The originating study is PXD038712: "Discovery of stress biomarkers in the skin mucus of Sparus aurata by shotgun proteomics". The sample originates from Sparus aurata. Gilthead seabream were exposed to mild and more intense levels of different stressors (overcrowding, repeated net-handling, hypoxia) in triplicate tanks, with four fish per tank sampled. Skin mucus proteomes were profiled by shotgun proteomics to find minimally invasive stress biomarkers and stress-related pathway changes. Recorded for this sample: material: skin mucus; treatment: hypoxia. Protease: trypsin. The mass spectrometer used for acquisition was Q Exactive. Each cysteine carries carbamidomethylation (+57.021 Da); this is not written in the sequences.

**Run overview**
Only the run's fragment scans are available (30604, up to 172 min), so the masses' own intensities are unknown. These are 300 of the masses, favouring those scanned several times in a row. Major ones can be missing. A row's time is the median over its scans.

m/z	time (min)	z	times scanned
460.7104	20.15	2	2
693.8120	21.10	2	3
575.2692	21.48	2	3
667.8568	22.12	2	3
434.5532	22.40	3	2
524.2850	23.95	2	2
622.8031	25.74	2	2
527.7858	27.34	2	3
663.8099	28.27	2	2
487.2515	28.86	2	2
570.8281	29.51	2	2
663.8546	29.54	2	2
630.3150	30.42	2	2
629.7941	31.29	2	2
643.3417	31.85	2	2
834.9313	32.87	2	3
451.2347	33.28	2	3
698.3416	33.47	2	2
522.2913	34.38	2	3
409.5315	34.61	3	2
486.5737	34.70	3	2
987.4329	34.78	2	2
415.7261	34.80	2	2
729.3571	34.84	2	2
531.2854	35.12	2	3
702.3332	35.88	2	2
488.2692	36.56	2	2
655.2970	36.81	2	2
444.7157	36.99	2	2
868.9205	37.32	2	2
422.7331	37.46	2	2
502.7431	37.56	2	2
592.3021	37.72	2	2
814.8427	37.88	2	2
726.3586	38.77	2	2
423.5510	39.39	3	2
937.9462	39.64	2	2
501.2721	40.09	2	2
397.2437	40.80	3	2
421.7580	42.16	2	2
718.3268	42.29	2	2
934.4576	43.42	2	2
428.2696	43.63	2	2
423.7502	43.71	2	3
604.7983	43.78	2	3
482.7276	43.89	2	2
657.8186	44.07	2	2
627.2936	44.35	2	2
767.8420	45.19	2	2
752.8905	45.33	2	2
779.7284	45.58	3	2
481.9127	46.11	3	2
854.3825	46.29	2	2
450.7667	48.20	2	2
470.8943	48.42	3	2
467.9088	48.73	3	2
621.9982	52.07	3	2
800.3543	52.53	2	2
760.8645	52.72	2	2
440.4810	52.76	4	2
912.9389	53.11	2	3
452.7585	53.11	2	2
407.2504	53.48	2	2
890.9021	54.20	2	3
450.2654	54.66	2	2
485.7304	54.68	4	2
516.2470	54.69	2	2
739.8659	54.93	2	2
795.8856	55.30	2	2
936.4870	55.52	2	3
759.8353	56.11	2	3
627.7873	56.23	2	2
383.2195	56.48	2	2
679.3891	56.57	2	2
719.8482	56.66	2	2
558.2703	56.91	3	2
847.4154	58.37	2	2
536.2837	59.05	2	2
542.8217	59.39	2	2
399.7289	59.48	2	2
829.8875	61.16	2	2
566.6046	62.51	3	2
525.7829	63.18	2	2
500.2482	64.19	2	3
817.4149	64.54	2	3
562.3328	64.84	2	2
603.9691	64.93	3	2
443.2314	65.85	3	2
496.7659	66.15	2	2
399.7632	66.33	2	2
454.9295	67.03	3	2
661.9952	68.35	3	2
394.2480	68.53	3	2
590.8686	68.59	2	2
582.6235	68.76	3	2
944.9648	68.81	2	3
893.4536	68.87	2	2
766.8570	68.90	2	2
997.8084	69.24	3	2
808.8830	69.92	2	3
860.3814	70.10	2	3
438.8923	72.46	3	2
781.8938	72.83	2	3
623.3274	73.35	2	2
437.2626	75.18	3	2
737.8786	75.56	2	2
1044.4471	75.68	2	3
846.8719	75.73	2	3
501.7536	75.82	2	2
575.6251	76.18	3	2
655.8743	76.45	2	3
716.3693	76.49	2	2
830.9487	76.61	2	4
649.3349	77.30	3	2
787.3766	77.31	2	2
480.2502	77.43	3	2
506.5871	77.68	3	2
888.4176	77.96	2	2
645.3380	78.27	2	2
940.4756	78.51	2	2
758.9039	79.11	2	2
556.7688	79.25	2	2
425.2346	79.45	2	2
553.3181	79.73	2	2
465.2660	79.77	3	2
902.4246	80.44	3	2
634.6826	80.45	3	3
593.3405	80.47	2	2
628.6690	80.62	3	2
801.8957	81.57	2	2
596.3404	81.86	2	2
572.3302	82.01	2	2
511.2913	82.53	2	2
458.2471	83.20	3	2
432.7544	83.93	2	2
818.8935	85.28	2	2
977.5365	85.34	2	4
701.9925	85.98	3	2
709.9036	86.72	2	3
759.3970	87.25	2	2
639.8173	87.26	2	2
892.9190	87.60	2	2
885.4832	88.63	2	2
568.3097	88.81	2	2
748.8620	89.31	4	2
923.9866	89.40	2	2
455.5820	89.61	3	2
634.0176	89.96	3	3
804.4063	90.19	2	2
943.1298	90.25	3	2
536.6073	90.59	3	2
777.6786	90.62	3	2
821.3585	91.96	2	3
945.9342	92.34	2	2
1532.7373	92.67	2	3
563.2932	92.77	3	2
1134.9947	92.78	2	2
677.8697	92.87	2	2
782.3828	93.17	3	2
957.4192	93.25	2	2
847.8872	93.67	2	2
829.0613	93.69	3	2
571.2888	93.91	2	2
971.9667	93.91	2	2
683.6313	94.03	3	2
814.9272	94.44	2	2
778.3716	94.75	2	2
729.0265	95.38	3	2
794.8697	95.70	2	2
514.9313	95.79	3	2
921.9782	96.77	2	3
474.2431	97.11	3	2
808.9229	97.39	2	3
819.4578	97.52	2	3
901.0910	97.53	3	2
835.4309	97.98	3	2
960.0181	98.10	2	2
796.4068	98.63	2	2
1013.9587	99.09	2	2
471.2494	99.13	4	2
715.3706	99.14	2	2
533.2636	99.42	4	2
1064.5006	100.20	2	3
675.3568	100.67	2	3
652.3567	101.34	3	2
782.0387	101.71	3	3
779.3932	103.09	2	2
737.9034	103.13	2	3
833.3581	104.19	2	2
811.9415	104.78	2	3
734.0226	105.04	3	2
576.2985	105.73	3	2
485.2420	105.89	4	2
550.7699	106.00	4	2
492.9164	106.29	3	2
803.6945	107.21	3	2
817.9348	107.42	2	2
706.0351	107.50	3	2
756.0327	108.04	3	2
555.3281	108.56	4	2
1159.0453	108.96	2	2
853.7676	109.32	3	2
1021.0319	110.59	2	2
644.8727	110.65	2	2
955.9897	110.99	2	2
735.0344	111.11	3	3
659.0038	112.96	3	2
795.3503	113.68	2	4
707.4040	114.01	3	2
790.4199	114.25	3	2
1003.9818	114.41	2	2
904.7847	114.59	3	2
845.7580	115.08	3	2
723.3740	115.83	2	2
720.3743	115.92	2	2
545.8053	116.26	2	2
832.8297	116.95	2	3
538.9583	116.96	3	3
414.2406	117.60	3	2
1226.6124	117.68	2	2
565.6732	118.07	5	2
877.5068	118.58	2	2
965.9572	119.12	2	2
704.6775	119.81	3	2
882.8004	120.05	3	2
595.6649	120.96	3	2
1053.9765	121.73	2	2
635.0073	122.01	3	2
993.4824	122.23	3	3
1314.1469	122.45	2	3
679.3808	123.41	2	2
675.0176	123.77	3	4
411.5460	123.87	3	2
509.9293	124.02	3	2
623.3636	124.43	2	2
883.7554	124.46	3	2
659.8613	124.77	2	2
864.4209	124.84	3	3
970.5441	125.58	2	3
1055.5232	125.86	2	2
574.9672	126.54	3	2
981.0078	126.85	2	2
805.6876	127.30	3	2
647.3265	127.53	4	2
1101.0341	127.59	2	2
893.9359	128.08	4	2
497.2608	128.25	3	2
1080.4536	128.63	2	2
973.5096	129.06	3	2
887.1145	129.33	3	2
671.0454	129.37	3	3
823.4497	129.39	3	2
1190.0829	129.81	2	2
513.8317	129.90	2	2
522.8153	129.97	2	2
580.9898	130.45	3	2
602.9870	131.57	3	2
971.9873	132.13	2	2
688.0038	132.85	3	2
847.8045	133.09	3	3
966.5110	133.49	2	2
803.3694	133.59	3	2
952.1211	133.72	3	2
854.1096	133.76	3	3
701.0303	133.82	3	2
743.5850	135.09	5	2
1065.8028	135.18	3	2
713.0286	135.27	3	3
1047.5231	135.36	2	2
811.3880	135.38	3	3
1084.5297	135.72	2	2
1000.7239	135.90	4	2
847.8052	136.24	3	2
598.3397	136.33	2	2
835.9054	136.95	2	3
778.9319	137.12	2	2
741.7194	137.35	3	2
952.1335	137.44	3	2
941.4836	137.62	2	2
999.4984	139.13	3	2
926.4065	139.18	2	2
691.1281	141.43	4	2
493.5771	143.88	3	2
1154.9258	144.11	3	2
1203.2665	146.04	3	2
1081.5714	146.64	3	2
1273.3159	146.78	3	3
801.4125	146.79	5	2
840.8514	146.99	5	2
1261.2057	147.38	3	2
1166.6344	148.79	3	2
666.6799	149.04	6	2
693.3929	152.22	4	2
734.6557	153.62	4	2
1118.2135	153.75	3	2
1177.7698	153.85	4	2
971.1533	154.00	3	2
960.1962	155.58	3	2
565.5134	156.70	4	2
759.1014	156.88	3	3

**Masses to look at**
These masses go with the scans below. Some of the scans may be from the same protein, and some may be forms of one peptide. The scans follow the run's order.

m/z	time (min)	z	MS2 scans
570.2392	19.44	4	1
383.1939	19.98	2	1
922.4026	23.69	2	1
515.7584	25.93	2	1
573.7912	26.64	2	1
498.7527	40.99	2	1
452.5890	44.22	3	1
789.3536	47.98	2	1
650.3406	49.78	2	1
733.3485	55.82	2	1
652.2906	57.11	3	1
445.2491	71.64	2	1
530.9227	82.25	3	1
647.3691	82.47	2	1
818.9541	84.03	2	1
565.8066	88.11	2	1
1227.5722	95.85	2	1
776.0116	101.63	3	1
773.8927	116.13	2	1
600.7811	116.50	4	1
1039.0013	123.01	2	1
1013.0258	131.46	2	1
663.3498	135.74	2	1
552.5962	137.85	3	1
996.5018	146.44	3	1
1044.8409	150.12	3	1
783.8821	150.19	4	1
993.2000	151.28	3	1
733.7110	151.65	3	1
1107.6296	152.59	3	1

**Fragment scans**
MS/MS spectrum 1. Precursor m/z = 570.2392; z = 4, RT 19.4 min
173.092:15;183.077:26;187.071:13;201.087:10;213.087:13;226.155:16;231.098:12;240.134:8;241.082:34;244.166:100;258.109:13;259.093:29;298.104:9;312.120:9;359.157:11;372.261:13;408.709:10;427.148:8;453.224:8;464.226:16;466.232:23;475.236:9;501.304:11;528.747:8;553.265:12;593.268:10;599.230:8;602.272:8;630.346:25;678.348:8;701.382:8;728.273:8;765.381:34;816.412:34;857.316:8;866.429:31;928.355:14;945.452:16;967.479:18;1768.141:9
Fragment annotation: 244.17 y2 +PK, 372.26 y3 +K, 501.30 y4 +E, 630.35 y5 +E, 816.41 y7 +GE, 408.71 y7^2, 945.45 y8 +E, 602.27 y10^2 +EE, 201.09 b2 +EA, 226.16 y2-18, 464.23 y8-18^2, 528.75 y9-18^2, 593.27 y10-18^2, 183.08 b2-18, 312.12 b3-18, 928.36 b8-18, 173.09 a2, 187.07 int. EG, 231.10 int. EE-28, 241.08 int. EE-18, 259.09 int. EE, 359.16 int. DKD
Best candidate: EAEEDKDEEEEEGEEEKPK (90%)
Source protein: Serrate RNA effector molecule homolog (Arabidopsis) (SRRT, A0A671W934)

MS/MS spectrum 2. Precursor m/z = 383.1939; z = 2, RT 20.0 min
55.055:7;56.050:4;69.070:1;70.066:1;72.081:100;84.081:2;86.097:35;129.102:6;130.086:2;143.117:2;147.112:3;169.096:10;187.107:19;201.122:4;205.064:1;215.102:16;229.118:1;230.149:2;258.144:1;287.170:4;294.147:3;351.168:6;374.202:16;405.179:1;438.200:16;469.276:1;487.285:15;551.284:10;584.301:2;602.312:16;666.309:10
Fragment annotation: 147.11 y1 +K, 294.15 y2 +M[Oxidation], 351.17 y3 +G, 438.20 y4 +S, 551.28 y5 +I, 666.31 y6 +D, 215.10 b2 +VD, 129.10 y1-18, 130.09 y1-17, 230.15 y2-64, 287.17 y3-64, 374.20 y4-64, 487.29 y5-64, 602.31 y6-64, 187.11 a2, 201.12 int. IS, 205.06 int. GM[Oxidation], 229.12 int. DI, 258.14 int. ISG, 405.18 int. ISGM[Oxidation], 72.08 imm V, 84.08 imm K-17, 86.10 imm L/I
Best candidate: VDISGM[Oxidation]K (99%)
Source protein: Large ribosomal subunit protein eL6 (RPL6, A0A671YLF6)

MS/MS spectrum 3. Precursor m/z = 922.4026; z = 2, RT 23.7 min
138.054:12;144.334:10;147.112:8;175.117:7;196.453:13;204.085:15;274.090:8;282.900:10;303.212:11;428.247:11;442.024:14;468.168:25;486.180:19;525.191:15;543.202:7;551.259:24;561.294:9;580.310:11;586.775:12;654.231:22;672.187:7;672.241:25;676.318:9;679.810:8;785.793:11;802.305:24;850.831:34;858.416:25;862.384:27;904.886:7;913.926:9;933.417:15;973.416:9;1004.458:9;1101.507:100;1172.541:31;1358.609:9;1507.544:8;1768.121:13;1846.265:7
Fragment annotation: 147.11 y1 +K, 303.21 y2 +R, 561.29 y4 +EE, 676.32 y5 +D, 862.38 y7 +GE, 933.42 y8 +A, 1004.46 y9 +A, 1101.51 y10 +P, 551.26 y10^2, 1172.54 y11 +A, 586.78 y11^2, 1358.61 y13 +GE, 679.81 y13^2, 486.18 b5, 543.20 b6 +G, 672.24 b7 +E, 468.17 b5-18, 525.19 b6-18, 654.23 b7-18
Best candidate: [Gln->pyro-Glu]-QESGTGEAPAAGEDEERK (99%)
Source protein: Density-regulated protein (DENR, A0A671UNI0)

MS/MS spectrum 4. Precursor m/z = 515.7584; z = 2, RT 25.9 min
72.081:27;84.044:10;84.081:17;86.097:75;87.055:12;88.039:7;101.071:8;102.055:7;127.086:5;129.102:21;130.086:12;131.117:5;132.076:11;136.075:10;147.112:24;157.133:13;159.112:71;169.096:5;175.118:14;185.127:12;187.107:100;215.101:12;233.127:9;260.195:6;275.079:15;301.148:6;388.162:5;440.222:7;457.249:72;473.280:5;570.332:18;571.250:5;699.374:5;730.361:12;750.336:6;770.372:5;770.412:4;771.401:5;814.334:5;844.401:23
Fragment annotation: 175.12 y1 +R, 457.25 y4 +PGQ, 570.33 y5 +L, 730.36 y6 +C, 844.40 y7 +N, 187.11 b2 +SV, 301.15 b3 +N, 440.22 y4-17, 169.10 b2-18, 159.11 a2, 275.08 int. NC, 388.16 int. NCL, 72.08 imm V, 84.04 imm Q-17, 86.10 imm L/I, 87.06 imm N, 101.07 imm Q
Best candidate: SVNCLPGQR (99%)
Source protein: Talin 1 (TLN1, A0A671YKN7)

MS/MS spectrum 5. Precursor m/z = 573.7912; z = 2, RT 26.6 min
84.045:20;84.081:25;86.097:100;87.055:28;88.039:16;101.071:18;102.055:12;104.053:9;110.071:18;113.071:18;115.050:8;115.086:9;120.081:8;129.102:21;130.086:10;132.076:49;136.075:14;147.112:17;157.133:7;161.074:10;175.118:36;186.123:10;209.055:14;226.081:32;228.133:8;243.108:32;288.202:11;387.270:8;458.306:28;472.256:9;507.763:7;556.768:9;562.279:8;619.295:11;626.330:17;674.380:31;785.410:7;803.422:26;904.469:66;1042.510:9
Fragment annotation: 175.12 y1 +R, 288.20 y2 +I, 387.27 y3 +V, 458.31 y4 +A, 674.38 y6 +TD, 803.42 y7 +E, 904.47 y8 +T, 243.11 b2 +NQ, 785.41 y7-18, 507.76 y9-18^2, 226.08 b2-17, 87.06 a1, 84.05 imm E-18, 86.10 imm L/I, 88.04 imm D, 101.07 imm Q, 102.06 imm E
Best candidate: NQTETDAVIR (99%)
Source protein: Caspase-6 (CASP6, A0A671WS44)

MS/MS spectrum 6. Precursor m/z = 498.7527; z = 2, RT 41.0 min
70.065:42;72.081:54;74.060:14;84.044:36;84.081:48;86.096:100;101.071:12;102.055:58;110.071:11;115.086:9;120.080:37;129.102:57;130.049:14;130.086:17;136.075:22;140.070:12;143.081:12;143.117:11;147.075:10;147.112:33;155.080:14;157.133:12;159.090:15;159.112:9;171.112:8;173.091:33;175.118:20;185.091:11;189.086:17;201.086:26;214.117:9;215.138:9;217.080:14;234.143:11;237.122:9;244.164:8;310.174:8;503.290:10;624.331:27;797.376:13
Fragment annotation: 147.11 y1 +K, 624.33 y6, 129.10 y1-18, 130.09 y1-17, 72.08 imm V, 74.06 imm T, 84.08 imm K-17, 86.10 imm L/I, 136.08 imm Y
Best candidate: SDGLGYTGVK (60%); else other (40%)
Source protein: Lysozyme g (lys, B2RFG5), if the peptide is right

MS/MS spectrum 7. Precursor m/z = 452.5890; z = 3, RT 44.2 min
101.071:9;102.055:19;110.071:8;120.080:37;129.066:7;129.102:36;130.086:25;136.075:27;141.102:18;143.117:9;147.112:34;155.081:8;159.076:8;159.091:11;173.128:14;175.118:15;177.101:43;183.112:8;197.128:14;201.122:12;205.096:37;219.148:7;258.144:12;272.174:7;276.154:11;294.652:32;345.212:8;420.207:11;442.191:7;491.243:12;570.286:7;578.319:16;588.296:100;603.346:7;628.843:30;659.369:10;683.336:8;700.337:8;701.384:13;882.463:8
Fragment annotation: 147.11 y1 +K, 276.15 y2 +E, 578.32 y10^2, 628.84 y11^2 +T, 201.12 b2 +VT, 129.10 y1-18, 130.09 y1-17, 258.14 y2-18, 183.11 b2-18, 173.13 a2, 102.06 imm E
Best candidate: VTIRGPVEEVEK (90%)
Source protein: Vigilin (HDLBP, A0A671VJ82)

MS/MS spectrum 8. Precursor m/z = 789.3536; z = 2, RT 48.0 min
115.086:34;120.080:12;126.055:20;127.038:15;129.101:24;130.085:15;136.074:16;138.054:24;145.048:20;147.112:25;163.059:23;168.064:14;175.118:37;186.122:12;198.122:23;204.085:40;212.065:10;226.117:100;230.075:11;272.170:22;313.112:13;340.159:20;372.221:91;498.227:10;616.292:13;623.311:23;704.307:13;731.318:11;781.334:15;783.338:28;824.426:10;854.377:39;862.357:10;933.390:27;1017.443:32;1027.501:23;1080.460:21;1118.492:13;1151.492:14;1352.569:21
Fragment annotation: 147.11 y1 +K, 372.22 y3 +PQ, 616.29 y5 +ED, 731.32 y6 +D, 862.36 y7 +M, 933.39 y8 +A, 1080.46 y9 +F, 1151.49 y10 +A, 1352.57 y12 +NS, 226.12 b2 +PQ, 340.16 b3 +N, 498.23 b5 +SA, 129.10 y1-18, 130.09 y1-17, 198.12 a2, 120.08 imm F
Best candidate: PQNSAFAMDEDPQK (99%)
Source protein: Zinc finger CCHC domain-containing protein 8 (ZCCHC8, A0A671VNI8)

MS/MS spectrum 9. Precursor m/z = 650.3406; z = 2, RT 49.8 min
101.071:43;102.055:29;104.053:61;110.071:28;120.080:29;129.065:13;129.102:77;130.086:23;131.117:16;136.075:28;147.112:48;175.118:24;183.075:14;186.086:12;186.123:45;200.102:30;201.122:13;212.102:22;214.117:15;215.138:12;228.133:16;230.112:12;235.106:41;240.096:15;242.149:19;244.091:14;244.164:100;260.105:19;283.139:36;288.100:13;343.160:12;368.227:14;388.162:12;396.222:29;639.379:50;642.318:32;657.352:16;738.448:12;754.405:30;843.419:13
Fragment annotation: 147.11 y1 +K, 244.16 y2 +P, 639.38 y6, 738.45 y7 +V, 129.10 y1-18, 130.09 y1-17, 288.10 b3-18, 283.14 int. PNA, 388.16 int. MQQ, 396.22 int. PNAI, 101.07 imm Q, 104.05 imm M
Best candidate: SSMQQVPNAIPK (90%)
Source protein: Huntingtin-interacting protein 1 (HIP1, A0A671WX58)

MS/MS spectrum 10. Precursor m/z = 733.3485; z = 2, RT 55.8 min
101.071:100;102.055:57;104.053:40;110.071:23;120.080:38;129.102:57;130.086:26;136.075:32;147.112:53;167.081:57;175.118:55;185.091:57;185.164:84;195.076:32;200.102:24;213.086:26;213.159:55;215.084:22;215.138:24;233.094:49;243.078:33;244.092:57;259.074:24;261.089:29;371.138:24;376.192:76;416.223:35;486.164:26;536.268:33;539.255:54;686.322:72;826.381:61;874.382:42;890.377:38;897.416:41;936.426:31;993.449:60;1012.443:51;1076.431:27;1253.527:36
Fragment annotation: 147.11 y1 +K, 536.27 y4 +PYE, 936.43 y8, 993.45 y9 +G, 1253.53 y11 +ME, 213.16 b2 +IV, 129.10 y1-18, 130.09 y1-17, 185.16 a2, 102.06 imm E, 104.05 imm M, 136.08 imm Y
Best candidate: IVMEGPSDTPYEK (90%)
Source protein: Uncharacterized LOC115589785 (LOC115589785, A0A671TPH1)
Further peaks fit a co-eluting peptide: EMQDAGM[Oxidation]FYSNR, 2+, precursor 732.80. Ions: 175.12 y1, 261.09 b2, 376.19 y3, 539.26 y4, 686.32 y5, 890.38 y7

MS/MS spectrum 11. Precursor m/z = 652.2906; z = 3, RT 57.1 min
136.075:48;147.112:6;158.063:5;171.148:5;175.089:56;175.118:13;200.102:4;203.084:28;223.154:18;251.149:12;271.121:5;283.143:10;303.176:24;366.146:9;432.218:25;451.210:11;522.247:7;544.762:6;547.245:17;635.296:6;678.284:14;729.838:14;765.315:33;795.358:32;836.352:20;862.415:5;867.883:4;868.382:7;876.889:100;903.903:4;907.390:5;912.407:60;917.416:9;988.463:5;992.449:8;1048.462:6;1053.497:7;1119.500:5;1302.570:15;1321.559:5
Fragment annotation: 175.12 y1 +R, 303.18 y2 +Q, 432.22 y3 +E, 547.25 y4 +D, 678.28 y5 +M, 765.32 y6 +S, 836.35 y7 +A, 907.39 y8 +A, 1302.57 y13, 729.84 y14^2 +R, 795.36 y15^2 +M, 876.89 y16^2 +Y, 912.41 y17^2 +A, 203.08 b2 +MA, 366.15 b3 +Y, 1048.46 b10, 1119.50 b11 +A, 867.88 y16-18^2, 868.38 y16-17^2, 175.09 a2, 451.21 int. YMR, 522.25 int. AYMR, 136.08 imm Y
Best candidate: MAYMRPPGGSAASMDEQR (99%)
Source protein: Vigilin (HDLBP, A0A671VJ82)

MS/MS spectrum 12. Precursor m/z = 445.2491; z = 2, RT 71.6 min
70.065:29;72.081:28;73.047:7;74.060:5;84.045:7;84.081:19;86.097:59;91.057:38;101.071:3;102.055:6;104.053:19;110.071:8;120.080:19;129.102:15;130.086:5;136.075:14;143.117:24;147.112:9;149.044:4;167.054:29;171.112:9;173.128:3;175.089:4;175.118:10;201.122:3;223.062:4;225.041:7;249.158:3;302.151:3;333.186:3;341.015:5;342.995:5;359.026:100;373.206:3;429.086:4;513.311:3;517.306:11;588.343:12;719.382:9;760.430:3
Fragment annotation: 175.12 y1 +R, 333.19 y3 +SA, 517.31 y5 +AL, 588.34 y6 +A, 719.38 y7 +M, 171.11 b2 +GI, 302.15 b3 +M, 143.12 a2, 86.10 imm L/I, 104.05 imm M
Best candidate: GIMAALSAR (99%)
Source protein: Glyoxylate reductase/hydroxypyruvate reductase (GRHPR, A0A671WYR7)

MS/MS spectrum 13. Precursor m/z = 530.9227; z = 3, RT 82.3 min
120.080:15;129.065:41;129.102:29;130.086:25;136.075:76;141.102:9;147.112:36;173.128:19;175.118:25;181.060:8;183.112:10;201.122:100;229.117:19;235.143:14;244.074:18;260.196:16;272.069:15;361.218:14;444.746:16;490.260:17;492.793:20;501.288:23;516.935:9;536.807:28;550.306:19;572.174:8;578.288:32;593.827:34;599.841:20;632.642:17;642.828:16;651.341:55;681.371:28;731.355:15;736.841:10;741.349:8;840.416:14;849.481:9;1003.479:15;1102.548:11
Fragment annotation: 175.12 y1 +R, 361.22 y3 +SV, 490.26 y4 +E, 444.75 y7^2 +REL, 501.29 y8^2 +L, 536.81 y9^2 +A, 593.83 y10^2 +N, 651.34 y11^2 +D, 731.36 y12^2 +C, 642.83 y11-17^2, 272.07 b2-18, 572.17 b5-18
Best candidate: ECDNALRELESVR (99%)
Source protein: Talin 1 (TLN1, A0A671YKN7)

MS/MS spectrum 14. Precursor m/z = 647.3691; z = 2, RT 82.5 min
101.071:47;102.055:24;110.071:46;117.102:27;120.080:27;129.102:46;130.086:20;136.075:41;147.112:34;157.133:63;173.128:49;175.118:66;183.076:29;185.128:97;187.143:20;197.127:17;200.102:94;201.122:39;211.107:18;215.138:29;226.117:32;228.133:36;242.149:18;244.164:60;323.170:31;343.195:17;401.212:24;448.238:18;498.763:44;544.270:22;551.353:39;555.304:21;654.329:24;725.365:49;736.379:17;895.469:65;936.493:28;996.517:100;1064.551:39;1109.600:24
Fragment annotation: 175.12 y1 +R, 654.33 y5, 725.37 y6 +A, 895.47 y8 +GL, 448.24 y8^2, 996.52 y9 +T, 498.76 y9^2, 1109.60 y10 +I, 555.30 y10^2, 185.13 b2 +IA, 551.35 b6-18, 157.13 a2, 187.14 int. IT-28, 197.13 int. IT-18, 215.14 int. IT, 242.15 int. GLA, 343.20 int. AITG, 110.07 imm H
Best candidate: IAITGLANHLDR (99%)
Source protein: Vigilin (HDLBP, A0A671VJ82)

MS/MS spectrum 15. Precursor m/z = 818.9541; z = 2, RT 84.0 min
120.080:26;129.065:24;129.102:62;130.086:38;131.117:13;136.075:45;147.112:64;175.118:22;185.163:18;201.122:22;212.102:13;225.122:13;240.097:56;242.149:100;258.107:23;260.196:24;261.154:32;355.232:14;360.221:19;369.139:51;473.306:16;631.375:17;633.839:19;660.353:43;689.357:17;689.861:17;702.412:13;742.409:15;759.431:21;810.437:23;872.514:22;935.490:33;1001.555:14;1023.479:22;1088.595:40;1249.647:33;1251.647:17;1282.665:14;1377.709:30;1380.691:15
Fragment annotation: 147.11 y1 +K, 260.20 y2 +I, 702.41 y6, 1282.67 y11, 242.15 b2 +IQ, 355.23 b3 +I, 935.49 b8, 1249.65 b11 +LSN, 1377.71 b12 +Q, 689.36 b12^2, 129.10 y1-18, 130.09 y1-17, 689.86 y12-17^2, 225.12 b2-17, 810.44 parent-17^2
Best candidate: IQIPRPDDLSNQIK (90%)
Source protein: Vigilin (HDLBP, A0A671VJ82)

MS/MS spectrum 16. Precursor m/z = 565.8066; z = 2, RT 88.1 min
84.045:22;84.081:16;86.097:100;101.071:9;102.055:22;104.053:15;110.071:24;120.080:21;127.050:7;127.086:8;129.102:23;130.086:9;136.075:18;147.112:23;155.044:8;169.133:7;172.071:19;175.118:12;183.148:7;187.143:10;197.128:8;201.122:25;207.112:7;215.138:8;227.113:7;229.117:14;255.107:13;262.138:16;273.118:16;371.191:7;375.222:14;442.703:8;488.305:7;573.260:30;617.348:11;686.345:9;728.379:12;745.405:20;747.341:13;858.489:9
Fragment annotation: 147.11 y1 +K, 262.14 y2 +D, 375.22 y3 +L, 488.31 y4 +I, 617.35 y5 +E, 745.41 y6 +Q, 858.49 y7 +L, 172.07 b2 +GN, 273.12 b3 +T, 129.10 y1-18, 130.09 y1-17, 728.38 y6-17, 155.04 b2-17, 255.11 b3-18, 187.14 int. TL-28, 197.13 int. TL-18, 201.12 int. LD-28, 215.14 int. TL, 229.12 int. LD, 371.19 int. LQE, 84.05 imm E-18, 84.08 imm K-17, 86.10 imm L/I, 101.07 imm Q, 102.06 imm E
Best candidate: GNTLQEILDK (99%)
Source protein: Vigilin (HDLBP, A0A671VJ82)

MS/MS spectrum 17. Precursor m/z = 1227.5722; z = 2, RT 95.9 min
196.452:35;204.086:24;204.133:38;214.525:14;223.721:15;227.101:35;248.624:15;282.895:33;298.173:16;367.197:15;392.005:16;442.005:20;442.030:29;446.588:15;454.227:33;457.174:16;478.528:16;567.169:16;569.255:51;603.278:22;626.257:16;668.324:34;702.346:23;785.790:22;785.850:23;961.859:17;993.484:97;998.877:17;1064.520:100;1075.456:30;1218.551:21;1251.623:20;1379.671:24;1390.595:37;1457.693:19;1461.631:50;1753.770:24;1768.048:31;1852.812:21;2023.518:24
Fragment annotation: 204.13 y2 +GK, 367.20 y3 +Y, 454.23 y4 +S, 569.26 y5 +D, 668.32 y6 +V, 993.48 y9 +PEV, 1064.52 y10 +A, 1379.67 y13 +ESV, 603.28 b5, 702.35 b6 +V, 1075.46 b9 +EED, 1390.60 b12 +ESV, 1461.63 b13 +A, 1218.55 parent-18^2, 227.10 int. PE
Best candidate: KVMEDVEEDESVAPEVVDSYGK (90%)
Source protein: N-acetylneuraminate-9-phosphate synthase (NANS, A0A671UX62)

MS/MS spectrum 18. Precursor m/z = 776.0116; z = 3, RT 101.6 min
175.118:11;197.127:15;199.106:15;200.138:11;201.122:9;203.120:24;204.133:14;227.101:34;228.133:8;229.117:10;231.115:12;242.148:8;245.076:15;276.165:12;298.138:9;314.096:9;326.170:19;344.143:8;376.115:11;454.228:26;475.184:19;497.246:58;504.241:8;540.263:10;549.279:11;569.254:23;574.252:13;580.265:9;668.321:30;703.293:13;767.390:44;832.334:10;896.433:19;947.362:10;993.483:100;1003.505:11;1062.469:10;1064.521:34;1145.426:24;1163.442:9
Against scan 17, the neutral mass is about 128.12 Da lighter. The peaks in common include scan 17's y2, y4, y5, y6, y9 and y10.
Fragment annotation: 204.13 y2 +GK, 454.23 y4 +SY, 569.25 y5 +D, 668.32 y6 +V, 767.39 y7 +V, 896.43 y8 +E, 993.48 y9 +P, 497.25 y9^2, 1064.52 y10 +A, 231.12 b2 +VM, 475.18 b4 +ED, 574.25 b5 +V, 703.29 b6 +E, 832.33 b7 +E, 947.36 b8 +D, 1163.44 b10 +ES, 1145.43 b10-18, 203.12 a2, 199.11 int. PE-28, 201.12 int. VE-28, 227.10 int. PE, 229.12 int. VE, 245.08 int. ED, 298.14 int. APE, 326.17 int. PEV, 344.14 int. EDV, 376.12 int. MED, 540.26 int. PEVVD
Best candidate: VMEDVEEDESVAPEVVDSYGK (99%)
Source protein: N-acetylneuraminate-9-phosphate synthase (NANS, A0A671UX62)

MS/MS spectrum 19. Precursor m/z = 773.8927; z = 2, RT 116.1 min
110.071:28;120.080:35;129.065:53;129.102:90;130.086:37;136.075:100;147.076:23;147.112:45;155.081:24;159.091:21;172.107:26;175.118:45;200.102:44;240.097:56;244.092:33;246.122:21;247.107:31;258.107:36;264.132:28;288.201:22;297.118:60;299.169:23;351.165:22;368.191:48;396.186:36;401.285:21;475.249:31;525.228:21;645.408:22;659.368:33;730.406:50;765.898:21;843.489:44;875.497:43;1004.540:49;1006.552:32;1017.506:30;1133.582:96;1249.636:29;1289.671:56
Fragment annotation: 175.12 y1 +R, 288.20 y2 +L, 401.29 y3 +L, 645.41 y5 +ML, 875.50 y7 +TE, 1004.54 y8 +E, 1133.58 y9 +E, 1289.67 y11 +GV, 258.11 b2 +EQ, 240.10 b2-18, 297.12 b3-18, 396.19 b4-18, 525.23 b5-18
Best candidate: EQGVEETEMLLLR (99%)
Source protein: Talin 1 (TLN1, A0A671YKN7)

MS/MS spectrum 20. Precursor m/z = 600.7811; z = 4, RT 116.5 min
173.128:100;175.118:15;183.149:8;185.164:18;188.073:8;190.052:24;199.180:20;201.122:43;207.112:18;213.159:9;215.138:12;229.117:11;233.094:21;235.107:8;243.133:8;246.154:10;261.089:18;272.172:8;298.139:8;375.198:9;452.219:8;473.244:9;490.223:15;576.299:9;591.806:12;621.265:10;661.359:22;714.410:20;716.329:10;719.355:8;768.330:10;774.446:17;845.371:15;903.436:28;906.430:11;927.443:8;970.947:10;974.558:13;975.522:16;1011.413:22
Fragment annotation: 576.30 y6, 903.44 y9 +PTE, 452.22 y9^2, 719.36 y13^2, 201.12 b2 +SI, 173.13 a2
Best candidate: SIMEECGGVHIHFPTEGSGIDK (60%); else other (40%)
Source protein: Vigilin (HDLBP, A0A671VJ82), if the peptide is right

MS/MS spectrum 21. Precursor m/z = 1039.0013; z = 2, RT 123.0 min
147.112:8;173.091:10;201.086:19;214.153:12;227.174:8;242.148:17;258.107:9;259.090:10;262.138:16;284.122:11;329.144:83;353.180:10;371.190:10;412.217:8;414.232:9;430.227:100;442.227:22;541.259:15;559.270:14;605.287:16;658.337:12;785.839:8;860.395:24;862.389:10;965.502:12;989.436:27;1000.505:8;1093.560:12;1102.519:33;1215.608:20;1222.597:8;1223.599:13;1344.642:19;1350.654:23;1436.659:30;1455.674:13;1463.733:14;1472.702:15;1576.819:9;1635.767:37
Fragment annotation: 147.11 y1 +K, 262.14 y2 +D, 430.23 y4 +PA, 658.34 y6 +LD, 860.40 y8 +SD, 989.44 y9 +E, 1102.52 y10 +L, 1215.61 y11 +L, 1344.64 y12 +E, 1472.70 y13 +Q, 1635.77 y14 +Y, 201.09 b2 +AE, 329.14 b3 +Q, 442.23 b4 +I, 605.29 b5 +Y, 862.39 b7 +QE, 412.22 y4-18, 1455.67 y13-17, 173.09 a2, 414.23 a4, 214.15 int. QI-28, 227.17 int. LL, 242.15 int. QI, 258.11 int. EQ, 284.12 int. DPA, 353.18 int. EQI-18, 371.19 int. EQI
Best candidate: AEQIYQELLESDLDPADK (99%)
Source protein: a variant or close relative of Interferon-induced protein with tetratricopeptide repeats 1-like (LOC115590993, A0A671URK2)
Further peaks fit a co-eluting peptide: EELQLLQEQGSYVGEVVR, 2+, precursor 1038.54. Ions: 259.09 b2, 965.50 y9, 1093.56 y10, 1222.60 y11, 1350.65 y12, 1463.73 y13, 1576.82 y14

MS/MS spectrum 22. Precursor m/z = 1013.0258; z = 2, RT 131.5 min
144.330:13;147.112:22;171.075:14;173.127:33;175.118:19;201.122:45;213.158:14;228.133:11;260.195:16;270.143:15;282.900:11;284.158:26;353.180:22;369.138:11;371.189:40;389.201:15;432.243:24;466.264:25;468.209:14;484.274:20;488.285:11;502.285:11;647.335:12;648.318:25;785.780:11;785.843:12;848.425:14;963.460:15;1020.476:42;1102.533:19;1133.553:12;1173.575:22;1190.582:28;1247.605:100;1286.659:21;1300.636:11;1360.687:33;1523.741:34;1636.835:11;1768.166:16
Fragment annotation: 147.11 y1 +K, 260.20 y2 +L, 432.24 y4 +GD, 648.32 y6 +TD, 848.43 y8 +TV, 963.46 y9 +D, 1020.48 y10 +G, 1133.55 y11 +L, 1190.58 y12 +G, 1247.61 y13 +G, 1360.69 y14 +I, 1523.74 y15 +Y, 1636.84 y16 +L, 201.12 b2 +SI, 389.20 b4 +ST, 502.29 b5 +L, 270.14 b3-18, 371.19 b4-18, 484.27 b5-18, 647.34 b6-18, 173.13 a2, 228.13 int. IGG
Best candidate: SISTLYIGGLGDTVTDGDLK (99%)
Source protein: Pre-mRNA-splicing factor RBM22 (RBM22, A0A671WLA3)

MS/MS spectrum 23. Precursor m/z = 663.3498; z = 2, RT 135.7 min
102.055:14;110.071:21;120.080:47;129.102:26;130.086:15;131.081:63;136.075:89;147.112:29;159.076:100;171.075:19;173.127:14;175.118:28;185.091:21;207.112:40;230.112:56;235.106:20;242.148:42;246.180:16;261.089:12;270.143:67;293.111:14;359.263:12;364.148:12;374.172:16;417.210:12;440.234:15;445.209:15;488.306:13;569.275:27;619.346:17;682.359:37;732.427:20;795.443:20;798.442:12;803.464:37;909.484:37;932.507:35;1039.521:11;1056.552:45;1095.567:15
Fragment annotation: 175.12 y1 +R, 440.23 y3 +QH, 569.28 y4 +E, 682.36 y5 +L, 795.44 y6 +L, 909.48 y7 +N, 1056.55 y8 +F, 171.08 b2 +[Acetyl]-GA, 270.14 b3 +V, 417.21 b4 +F, 1039.52 y8-17, 242.15 a3, 102.06 imm E, 110.07 imm H, 120.08 imm F
Best candidate: [Acetyl]-GAVFNLLEQHR (99%)
Source protein: Uncharacterized LOC115589785 (LOC115589785, A0A671TPH1)
Further peaks fit a co-eluting peptide: SAAYEALMEIVK, 2+, precursor 662.84. Ions: 147.11 y1, 159.08 b2, 230.11 b3, 246.18 y2, 359.26 y3, 488.31 y4, 619.35 y5, 732.43 y6, 803.46 y7, 932.51 y8, 1095.57 y9

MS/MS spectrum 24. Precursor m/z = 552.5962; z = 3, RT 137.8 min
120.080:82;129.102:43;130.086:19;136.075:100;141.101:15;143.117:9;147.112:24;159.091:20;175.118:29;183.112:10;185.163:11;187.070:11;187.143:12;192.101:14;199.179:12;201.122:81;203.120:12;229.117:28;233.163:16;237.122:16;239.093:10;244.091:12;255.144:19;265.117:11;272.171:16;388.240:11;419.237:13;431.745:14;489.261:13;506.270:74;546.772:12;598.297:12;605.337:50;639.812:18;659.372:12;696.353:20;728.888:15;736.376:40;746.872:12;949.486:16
Fragment annotation: 175.12 y1 +R, 272.17 y2 +P, 419.24 y3 +F, 506.27 y4 +S, 605.34 y5 +V, 736.38 y6 +M, 949.49 y9 +GGV, 229.12 b2 +DL, 255.14 y2-17, 201.12 a2, 187.07 int. AD, 120.08 imm F, 136.08 imm Y
Best candidate: DLADEYGGVMVSFPR (99%)
Source protein: Vigilin (HDLBP, A0A671VJ82)

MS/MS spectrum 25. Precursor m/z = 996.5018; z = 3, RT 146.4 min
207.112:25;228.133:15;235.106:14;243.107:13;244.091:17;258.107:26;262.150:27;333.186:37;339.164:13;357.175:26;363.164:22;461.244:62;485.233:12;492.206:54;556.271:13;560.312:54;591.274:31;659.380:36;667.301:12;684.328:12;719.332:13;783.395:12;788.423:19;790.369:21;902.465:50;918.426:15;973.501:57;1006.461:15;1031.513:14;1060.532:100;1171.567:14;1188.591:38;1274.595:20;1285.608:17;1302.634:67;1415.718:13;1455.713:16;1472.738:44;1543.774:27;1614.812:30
Fragment annotation: 262.15 y2 +SR, 333.19 y3 +A, 461.24 y4 +Q, 560.31 y5 +V, 659.38 y6 +V, 788.42 y7 +E, 902.47 y8 +N, 973.50 y9 +A, 1060.53 y10 +S, 1188.59 y11 +Q, 1302.63 y12 +N, 1415.72 y13 +L, 1472.74 y14 +G, 1543.77 y15 +A, 1614.81 y16 +A, 235.11 b2 +SF, 363.16 b3 +Q, 492.21 b4 +E, 591.27 b5 +V, 719.33 b6 +Q, 790.37 b7 +A, 918.43 b8 +Q, 1031.51 b9 +L, 1274.60 b11 +NE, 1171.57 y11-17, 1285.61 y12-17, 1455.71 y14-17, 207.11 a2, 228.13 int. VQ, 243.11 int. NQ, 244.09 int. NE, 258.11 int. QE, 339.16 int. QEV-18, 357.18 int. QEV, 485.23 int. QEVQ
Best candidate: SFQEVQAQLNEVAAGLNQSANEVVQASR (99%)
Source protein: Talin 1 (TLN1, A0A671YKN7)

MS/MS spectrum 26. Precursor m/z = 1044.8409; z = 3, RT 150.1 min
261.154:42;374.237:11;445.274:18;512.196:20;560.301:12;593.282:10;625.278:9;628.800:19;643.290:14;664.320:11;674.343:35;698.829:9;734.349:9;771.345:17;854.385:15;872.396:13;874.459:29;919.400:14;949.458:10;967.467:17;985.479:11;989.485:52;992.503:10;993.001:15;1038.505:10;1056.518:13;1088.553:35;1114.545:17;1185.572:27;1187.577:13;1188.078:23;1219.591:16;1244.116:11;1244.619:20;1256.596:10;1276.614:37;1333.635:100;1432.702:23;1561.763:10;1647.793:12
Fragment annotation: 261.15 y2 +NK, 374.24 y3 +I, 445.27 y4 +A, 560.30 y5 +D, 674.34 y6 +N, 874.46 y8 +SI, 989.49 y9 +D, 1088.55 y10 +V, 1219.59 y11 +M, 1276.61 y12 +G, 1333.64 y13 +G, 1432.70 y14 +V, 1647.79 y17 +SGA, 643.29 b6, 771.35 b8 +GA, 872.40 b9 +T, 985.48 b10 +L, 1056.52 b11 +A, 1256.60 b13 +EA, 512.20 b5-18, 625.28 b6-18, 854.39 b9-18, 967.47 b10-18, 1038.51 b11-18
Best candidate: EAVDDLGATLAEAASASGAVGGMVDSINDAINK (99%)
Source protein: Talin 1 (TLN1, A0A671YKN7)

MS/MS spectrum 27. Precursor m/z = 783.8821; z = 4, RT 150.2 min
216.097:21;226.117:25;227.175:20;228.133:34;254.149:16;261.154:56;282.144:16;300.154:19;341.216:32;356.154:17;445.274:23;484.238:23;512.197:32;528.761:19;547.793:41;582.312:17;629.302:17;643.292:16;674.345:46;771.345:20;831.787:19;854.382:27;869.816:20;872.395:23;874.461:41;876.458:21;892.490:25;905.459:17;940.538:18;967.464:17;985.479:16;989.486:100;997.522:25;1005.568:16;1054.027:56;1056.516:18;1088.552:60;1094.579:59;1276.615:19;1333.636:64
The same neutral mass as scan 26, at another charge and at about the same time. Shared peaks include scan 26's y2, y4, y6, y8, y9, y10, y12 and y13.
Fragment annotation: 261.15 y2 +NK, 445.27 y4 +AI, 674.35 y6 +ND, 874.46 y8 +SI, 989.49 y9 +D, 1088.55 y10 +V, 1276.62 y12 +GM, 1333.64 y13 +G, 300.15 b3 +EAV, 643.29 b6 +DDL, 771.35 b8 +GA, 872.40 b9 +T, 985.48 b10 +L, 1056.52 b11 +A, 282.14 b3-18, 512.20 b5-18, 854.38 b9-18, 967.46 b10-18, 216.10 int. ASG, 228.13 int. IN
Best candidate: EAVDDLGATLAEAASASGAVGGMVDSINDAINK (90%)
Source protein: Talin 1 (TLN1, A0A671YKN7)

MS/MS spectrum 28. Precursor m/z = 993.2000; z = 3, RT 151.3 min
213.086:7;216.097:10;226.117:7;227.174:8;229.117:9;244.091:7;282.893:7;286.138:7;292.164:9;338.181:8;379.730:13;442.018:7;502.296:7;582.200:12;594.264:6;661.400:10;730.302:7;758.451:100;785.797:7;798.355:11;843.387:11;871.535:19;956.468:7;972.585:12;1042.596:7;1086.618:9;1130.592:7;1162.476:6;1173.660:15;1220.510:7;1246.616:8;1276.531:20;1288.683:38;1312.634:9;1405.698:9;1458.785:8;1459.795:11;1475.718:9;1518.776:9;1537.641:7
Fragment annotation: 338.18 y2 +YR, 661.40 y5 +PLI, 758.45 y6 +P, 379.73 y6^2, 871.54 y7 +L, 972.59 y8 +T, 1086.62 y9 +N, 1173.66 y10 +S, 1288.68 y11 +D, 1458.79 y13 +GI, 292.16 b2 +YK, 1405.70 b13, 1518.78 b14 +L, 216.10 int. NT, 227.17 int. LL, 229.12 int. ID, 286.14 int. GID, 1459.80 y13 iso1
Best candidate: YKPGVMSEELLSALGIDSNTLPPLIYR isolated at M+1 (90%)
Source protein: Zinc finger CCHC domain-containing protein 8 (ZCCHC8, A0A671VNI8)

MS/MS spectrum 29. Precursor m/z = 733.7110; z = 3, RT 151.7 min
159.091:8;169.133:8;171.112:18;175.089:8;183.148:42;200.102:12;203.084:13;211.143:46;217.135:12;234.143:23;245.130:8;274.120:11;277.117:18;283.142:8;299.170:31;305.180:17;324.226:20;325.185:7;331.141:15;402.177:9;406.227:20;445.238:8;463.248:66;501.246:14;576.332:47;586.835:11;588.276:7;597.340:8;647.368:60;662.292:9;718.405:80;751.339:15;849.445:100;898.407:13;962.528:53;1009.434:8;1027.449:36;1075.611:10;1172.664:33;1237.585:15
Fragment annotation: 234.14 y2 +SK, 305.18 y3 +A, 406.23 y4 +T, 463.25 y5 +G, 576.33 y6 +I, 647.37 y7 +A, 718.41 y8 +A, 849.45 y9 +M, 962.53 y10 +I, 1075.61 y11 +L, 1172.66 y12 +P, 586.84 y12^2, 171.11 b2 +VA, 299.17 b3 +Q, 501.25 b5 +MA, 588.28 b6 +S, 751.34 b7 +Y, 898.41 b8 +F, 1027.45 b9 +E, 1237.59 b11 +PL, 445.24 y5-18, 1009.43 b9-18, 175.09 int. MA-28, 183.15 int. PL-28, 200.10 int. AQ, 203.08 int. MA, 211.14 int. PL, 217.14 int. IM-28, 245.13 int. IM, 274.12 int. MAA, 277.12 int. FE, 324.23 int. PLI, 331.14 int. AQM, 402.18 int. AQMA, 597.34 int. PLIMAA
Best candidate: VAQMASYFEPLIMAAIGTASK (99%)
Source protein: Talin 1 (TLN1, A0A671YKN7)

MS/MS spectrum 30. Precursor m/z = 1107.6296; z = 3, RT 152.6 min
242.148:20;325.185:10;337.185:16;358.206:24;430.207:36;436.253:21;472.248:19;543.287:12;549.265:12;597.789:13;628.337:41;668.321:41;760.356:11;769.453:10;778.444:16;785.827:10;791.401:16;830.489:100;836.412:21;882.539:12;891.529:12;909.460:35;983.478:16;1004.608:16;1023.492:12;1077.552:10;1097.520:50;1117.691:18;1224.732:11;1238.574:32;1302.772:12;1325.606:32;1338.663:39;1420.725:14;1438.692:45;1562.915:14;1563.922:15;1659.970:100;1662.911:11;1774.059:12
Fragment annotation: 358.21 y3 +PNK, 472.25 y4 +N, 543.29 y5 +A, 769.45 y7 +LL, 882.54 y8 +L, 1224.73 y11 +TQI, 1562.92 y15, 1659.97 y16 +P, 830.49 y16^2, 242.15 b2 +LQ, 436.25 b4 +PP, 909.46 b9, 1077.55 b11 +PA, 1338.66 b13 +FN, 325.19 int. NPI, 337.19 int. PPAA, 430.21 int. PAFN, 1563.92 y15 iso1
Best candidate: LQPPSGSELPAFNPILPPAAVTQILLLANPNK (90%)
Source protein: Golgi associated, gamma adaptin ear containing, ARF binding protein 1 (GGA1, A0A671UX14)

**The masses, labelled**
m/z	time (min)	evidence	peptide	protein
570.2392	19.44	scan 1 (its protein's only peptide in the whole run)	EAEEDKDEEEEEGEEEKPK	SRRT (rests on one peptide)
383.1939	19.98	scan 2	VDISGM[Oxidation]K	RPL6
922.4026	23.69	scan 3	[Gln->pyro-Glu]-QESGTGEAPAAGEDEERK	DENR
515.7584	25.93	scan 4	SVNCLPGQR	TLN1
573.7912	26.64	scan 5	NQTETDAVIR	CASP6
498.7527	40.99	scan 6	SDGLGYTGVK (uncertain)	lys, if the peptide is right
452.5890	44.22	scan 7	VTIRGPVEEVEK	HDLBP
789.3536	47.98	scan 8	PQNSAFAMDEDPQK	ZCCHC8
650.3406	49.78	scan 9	SSMQQVPNAIPK	HIP1
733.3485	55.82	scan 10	IVMEGPSDTPYEK	Uncharacterized LOC115589785 (A0A671TPH1)
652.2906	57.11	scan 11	MAYMRPPGGSAASMDEQR	HDLBP
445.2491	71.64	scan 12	GIMAALSAR	GRHPR
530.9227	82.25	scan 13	ECDNALRELESVR	TLN1
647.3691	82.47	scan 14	IAITGLANHLDR	HDLBP
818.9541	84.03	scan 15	IQIPRPDDLSNQIK	HDLBP
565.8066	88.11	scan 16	GNTLQEILDK	HDLBP
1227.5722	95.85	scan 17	KVMEDVEEDESVAPEVVDSYGK	NANS
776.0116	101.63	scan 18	VMEDVEEDESVAPEVVDSYGK	NANS
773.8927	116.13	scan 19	EQGVEETEMLLLR	TLN1
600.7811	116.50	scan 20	SIMEECGGVHIHFPTEGSGIDK (uncertain)	HDLBP, if the peptide is right
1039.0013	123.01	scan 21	AEQIYQELLESDLDPADK	a variant or close relative of Interferon-induced protein with tetratricopeptide repeats 1-like (A0A671URK2)
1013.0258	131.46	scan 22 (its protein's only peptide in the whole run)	SISTLYIGGLGDTVTDGDLK	RBM22 (rests on one peptide)
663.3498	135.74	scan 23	[Acetyl]-GAVFNLLEQHR	Uncharacterized LOC115589785 (A0A671TPH1)
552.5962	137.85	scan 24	DLADEYGGVMVSFPR	HDLBP
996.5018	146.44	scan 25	SFQEVQAQLNEVAAGLNQSANEVVQASR	TLN1
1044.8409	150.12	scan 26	EAVDDLGATLAEAASASGAVGGMVDSINDAINK	TLN1
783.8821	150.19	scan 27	EAVDDLGATLAEAASASGAVGGMVDSINDAINK	TLN1
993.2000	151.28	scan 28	YKPGVMSEELLSALGIDSNTLPPLIYR isolated at M+1	ZCCHC8
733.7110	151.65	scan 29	VAQMASYFEPLIMAAIGTASK	TLN1
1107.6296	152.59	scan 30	LQPPSGSELPAFNPILPPAAVTQILLLANPNK	GGA1

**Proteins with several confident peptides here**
- Scans 4, 13, 19, 25, 26, 27 and 29: 6 peptides of Talin 1 (TLN1, A0A671YKN7). These scans cover residues 182-194, 1198-1206, 1233-1260, 1361-1373, 1703-1723 and 1776-1808 of its 2514 residues.
- Scans 7, 11, 14, 15, 16 and 24: 6 peptides of Vigilin (HDLBP, A0A671VJ82). These scans cover residues 188-201, 319-328, 704-715, 829-843, 1021-1032 and 1209-1226 of its 1274 residues. Scan 20 may belong here too.
- Scans 8 and 28: 2 peptides of Zinc finger CCHC domain-containing protein 8 (ZCCHC8, A0A671VNI8). These scans cover residues 131-144 and 275-301 of its 810 residues.
- Scans 10 and 23: 2 peptides of Uncharacterized LOC115589785 (LOC115589785, A0A671TPH1). These scans cover residues 2-12 and 878-890 of its 1081 residues.
- Scans 17 and 18: 2 peptides of N-acetylneuraminate-9-phosphate synthase (NANS, A0A671UX62). These scans cover residues 334-355 of its 359 residues.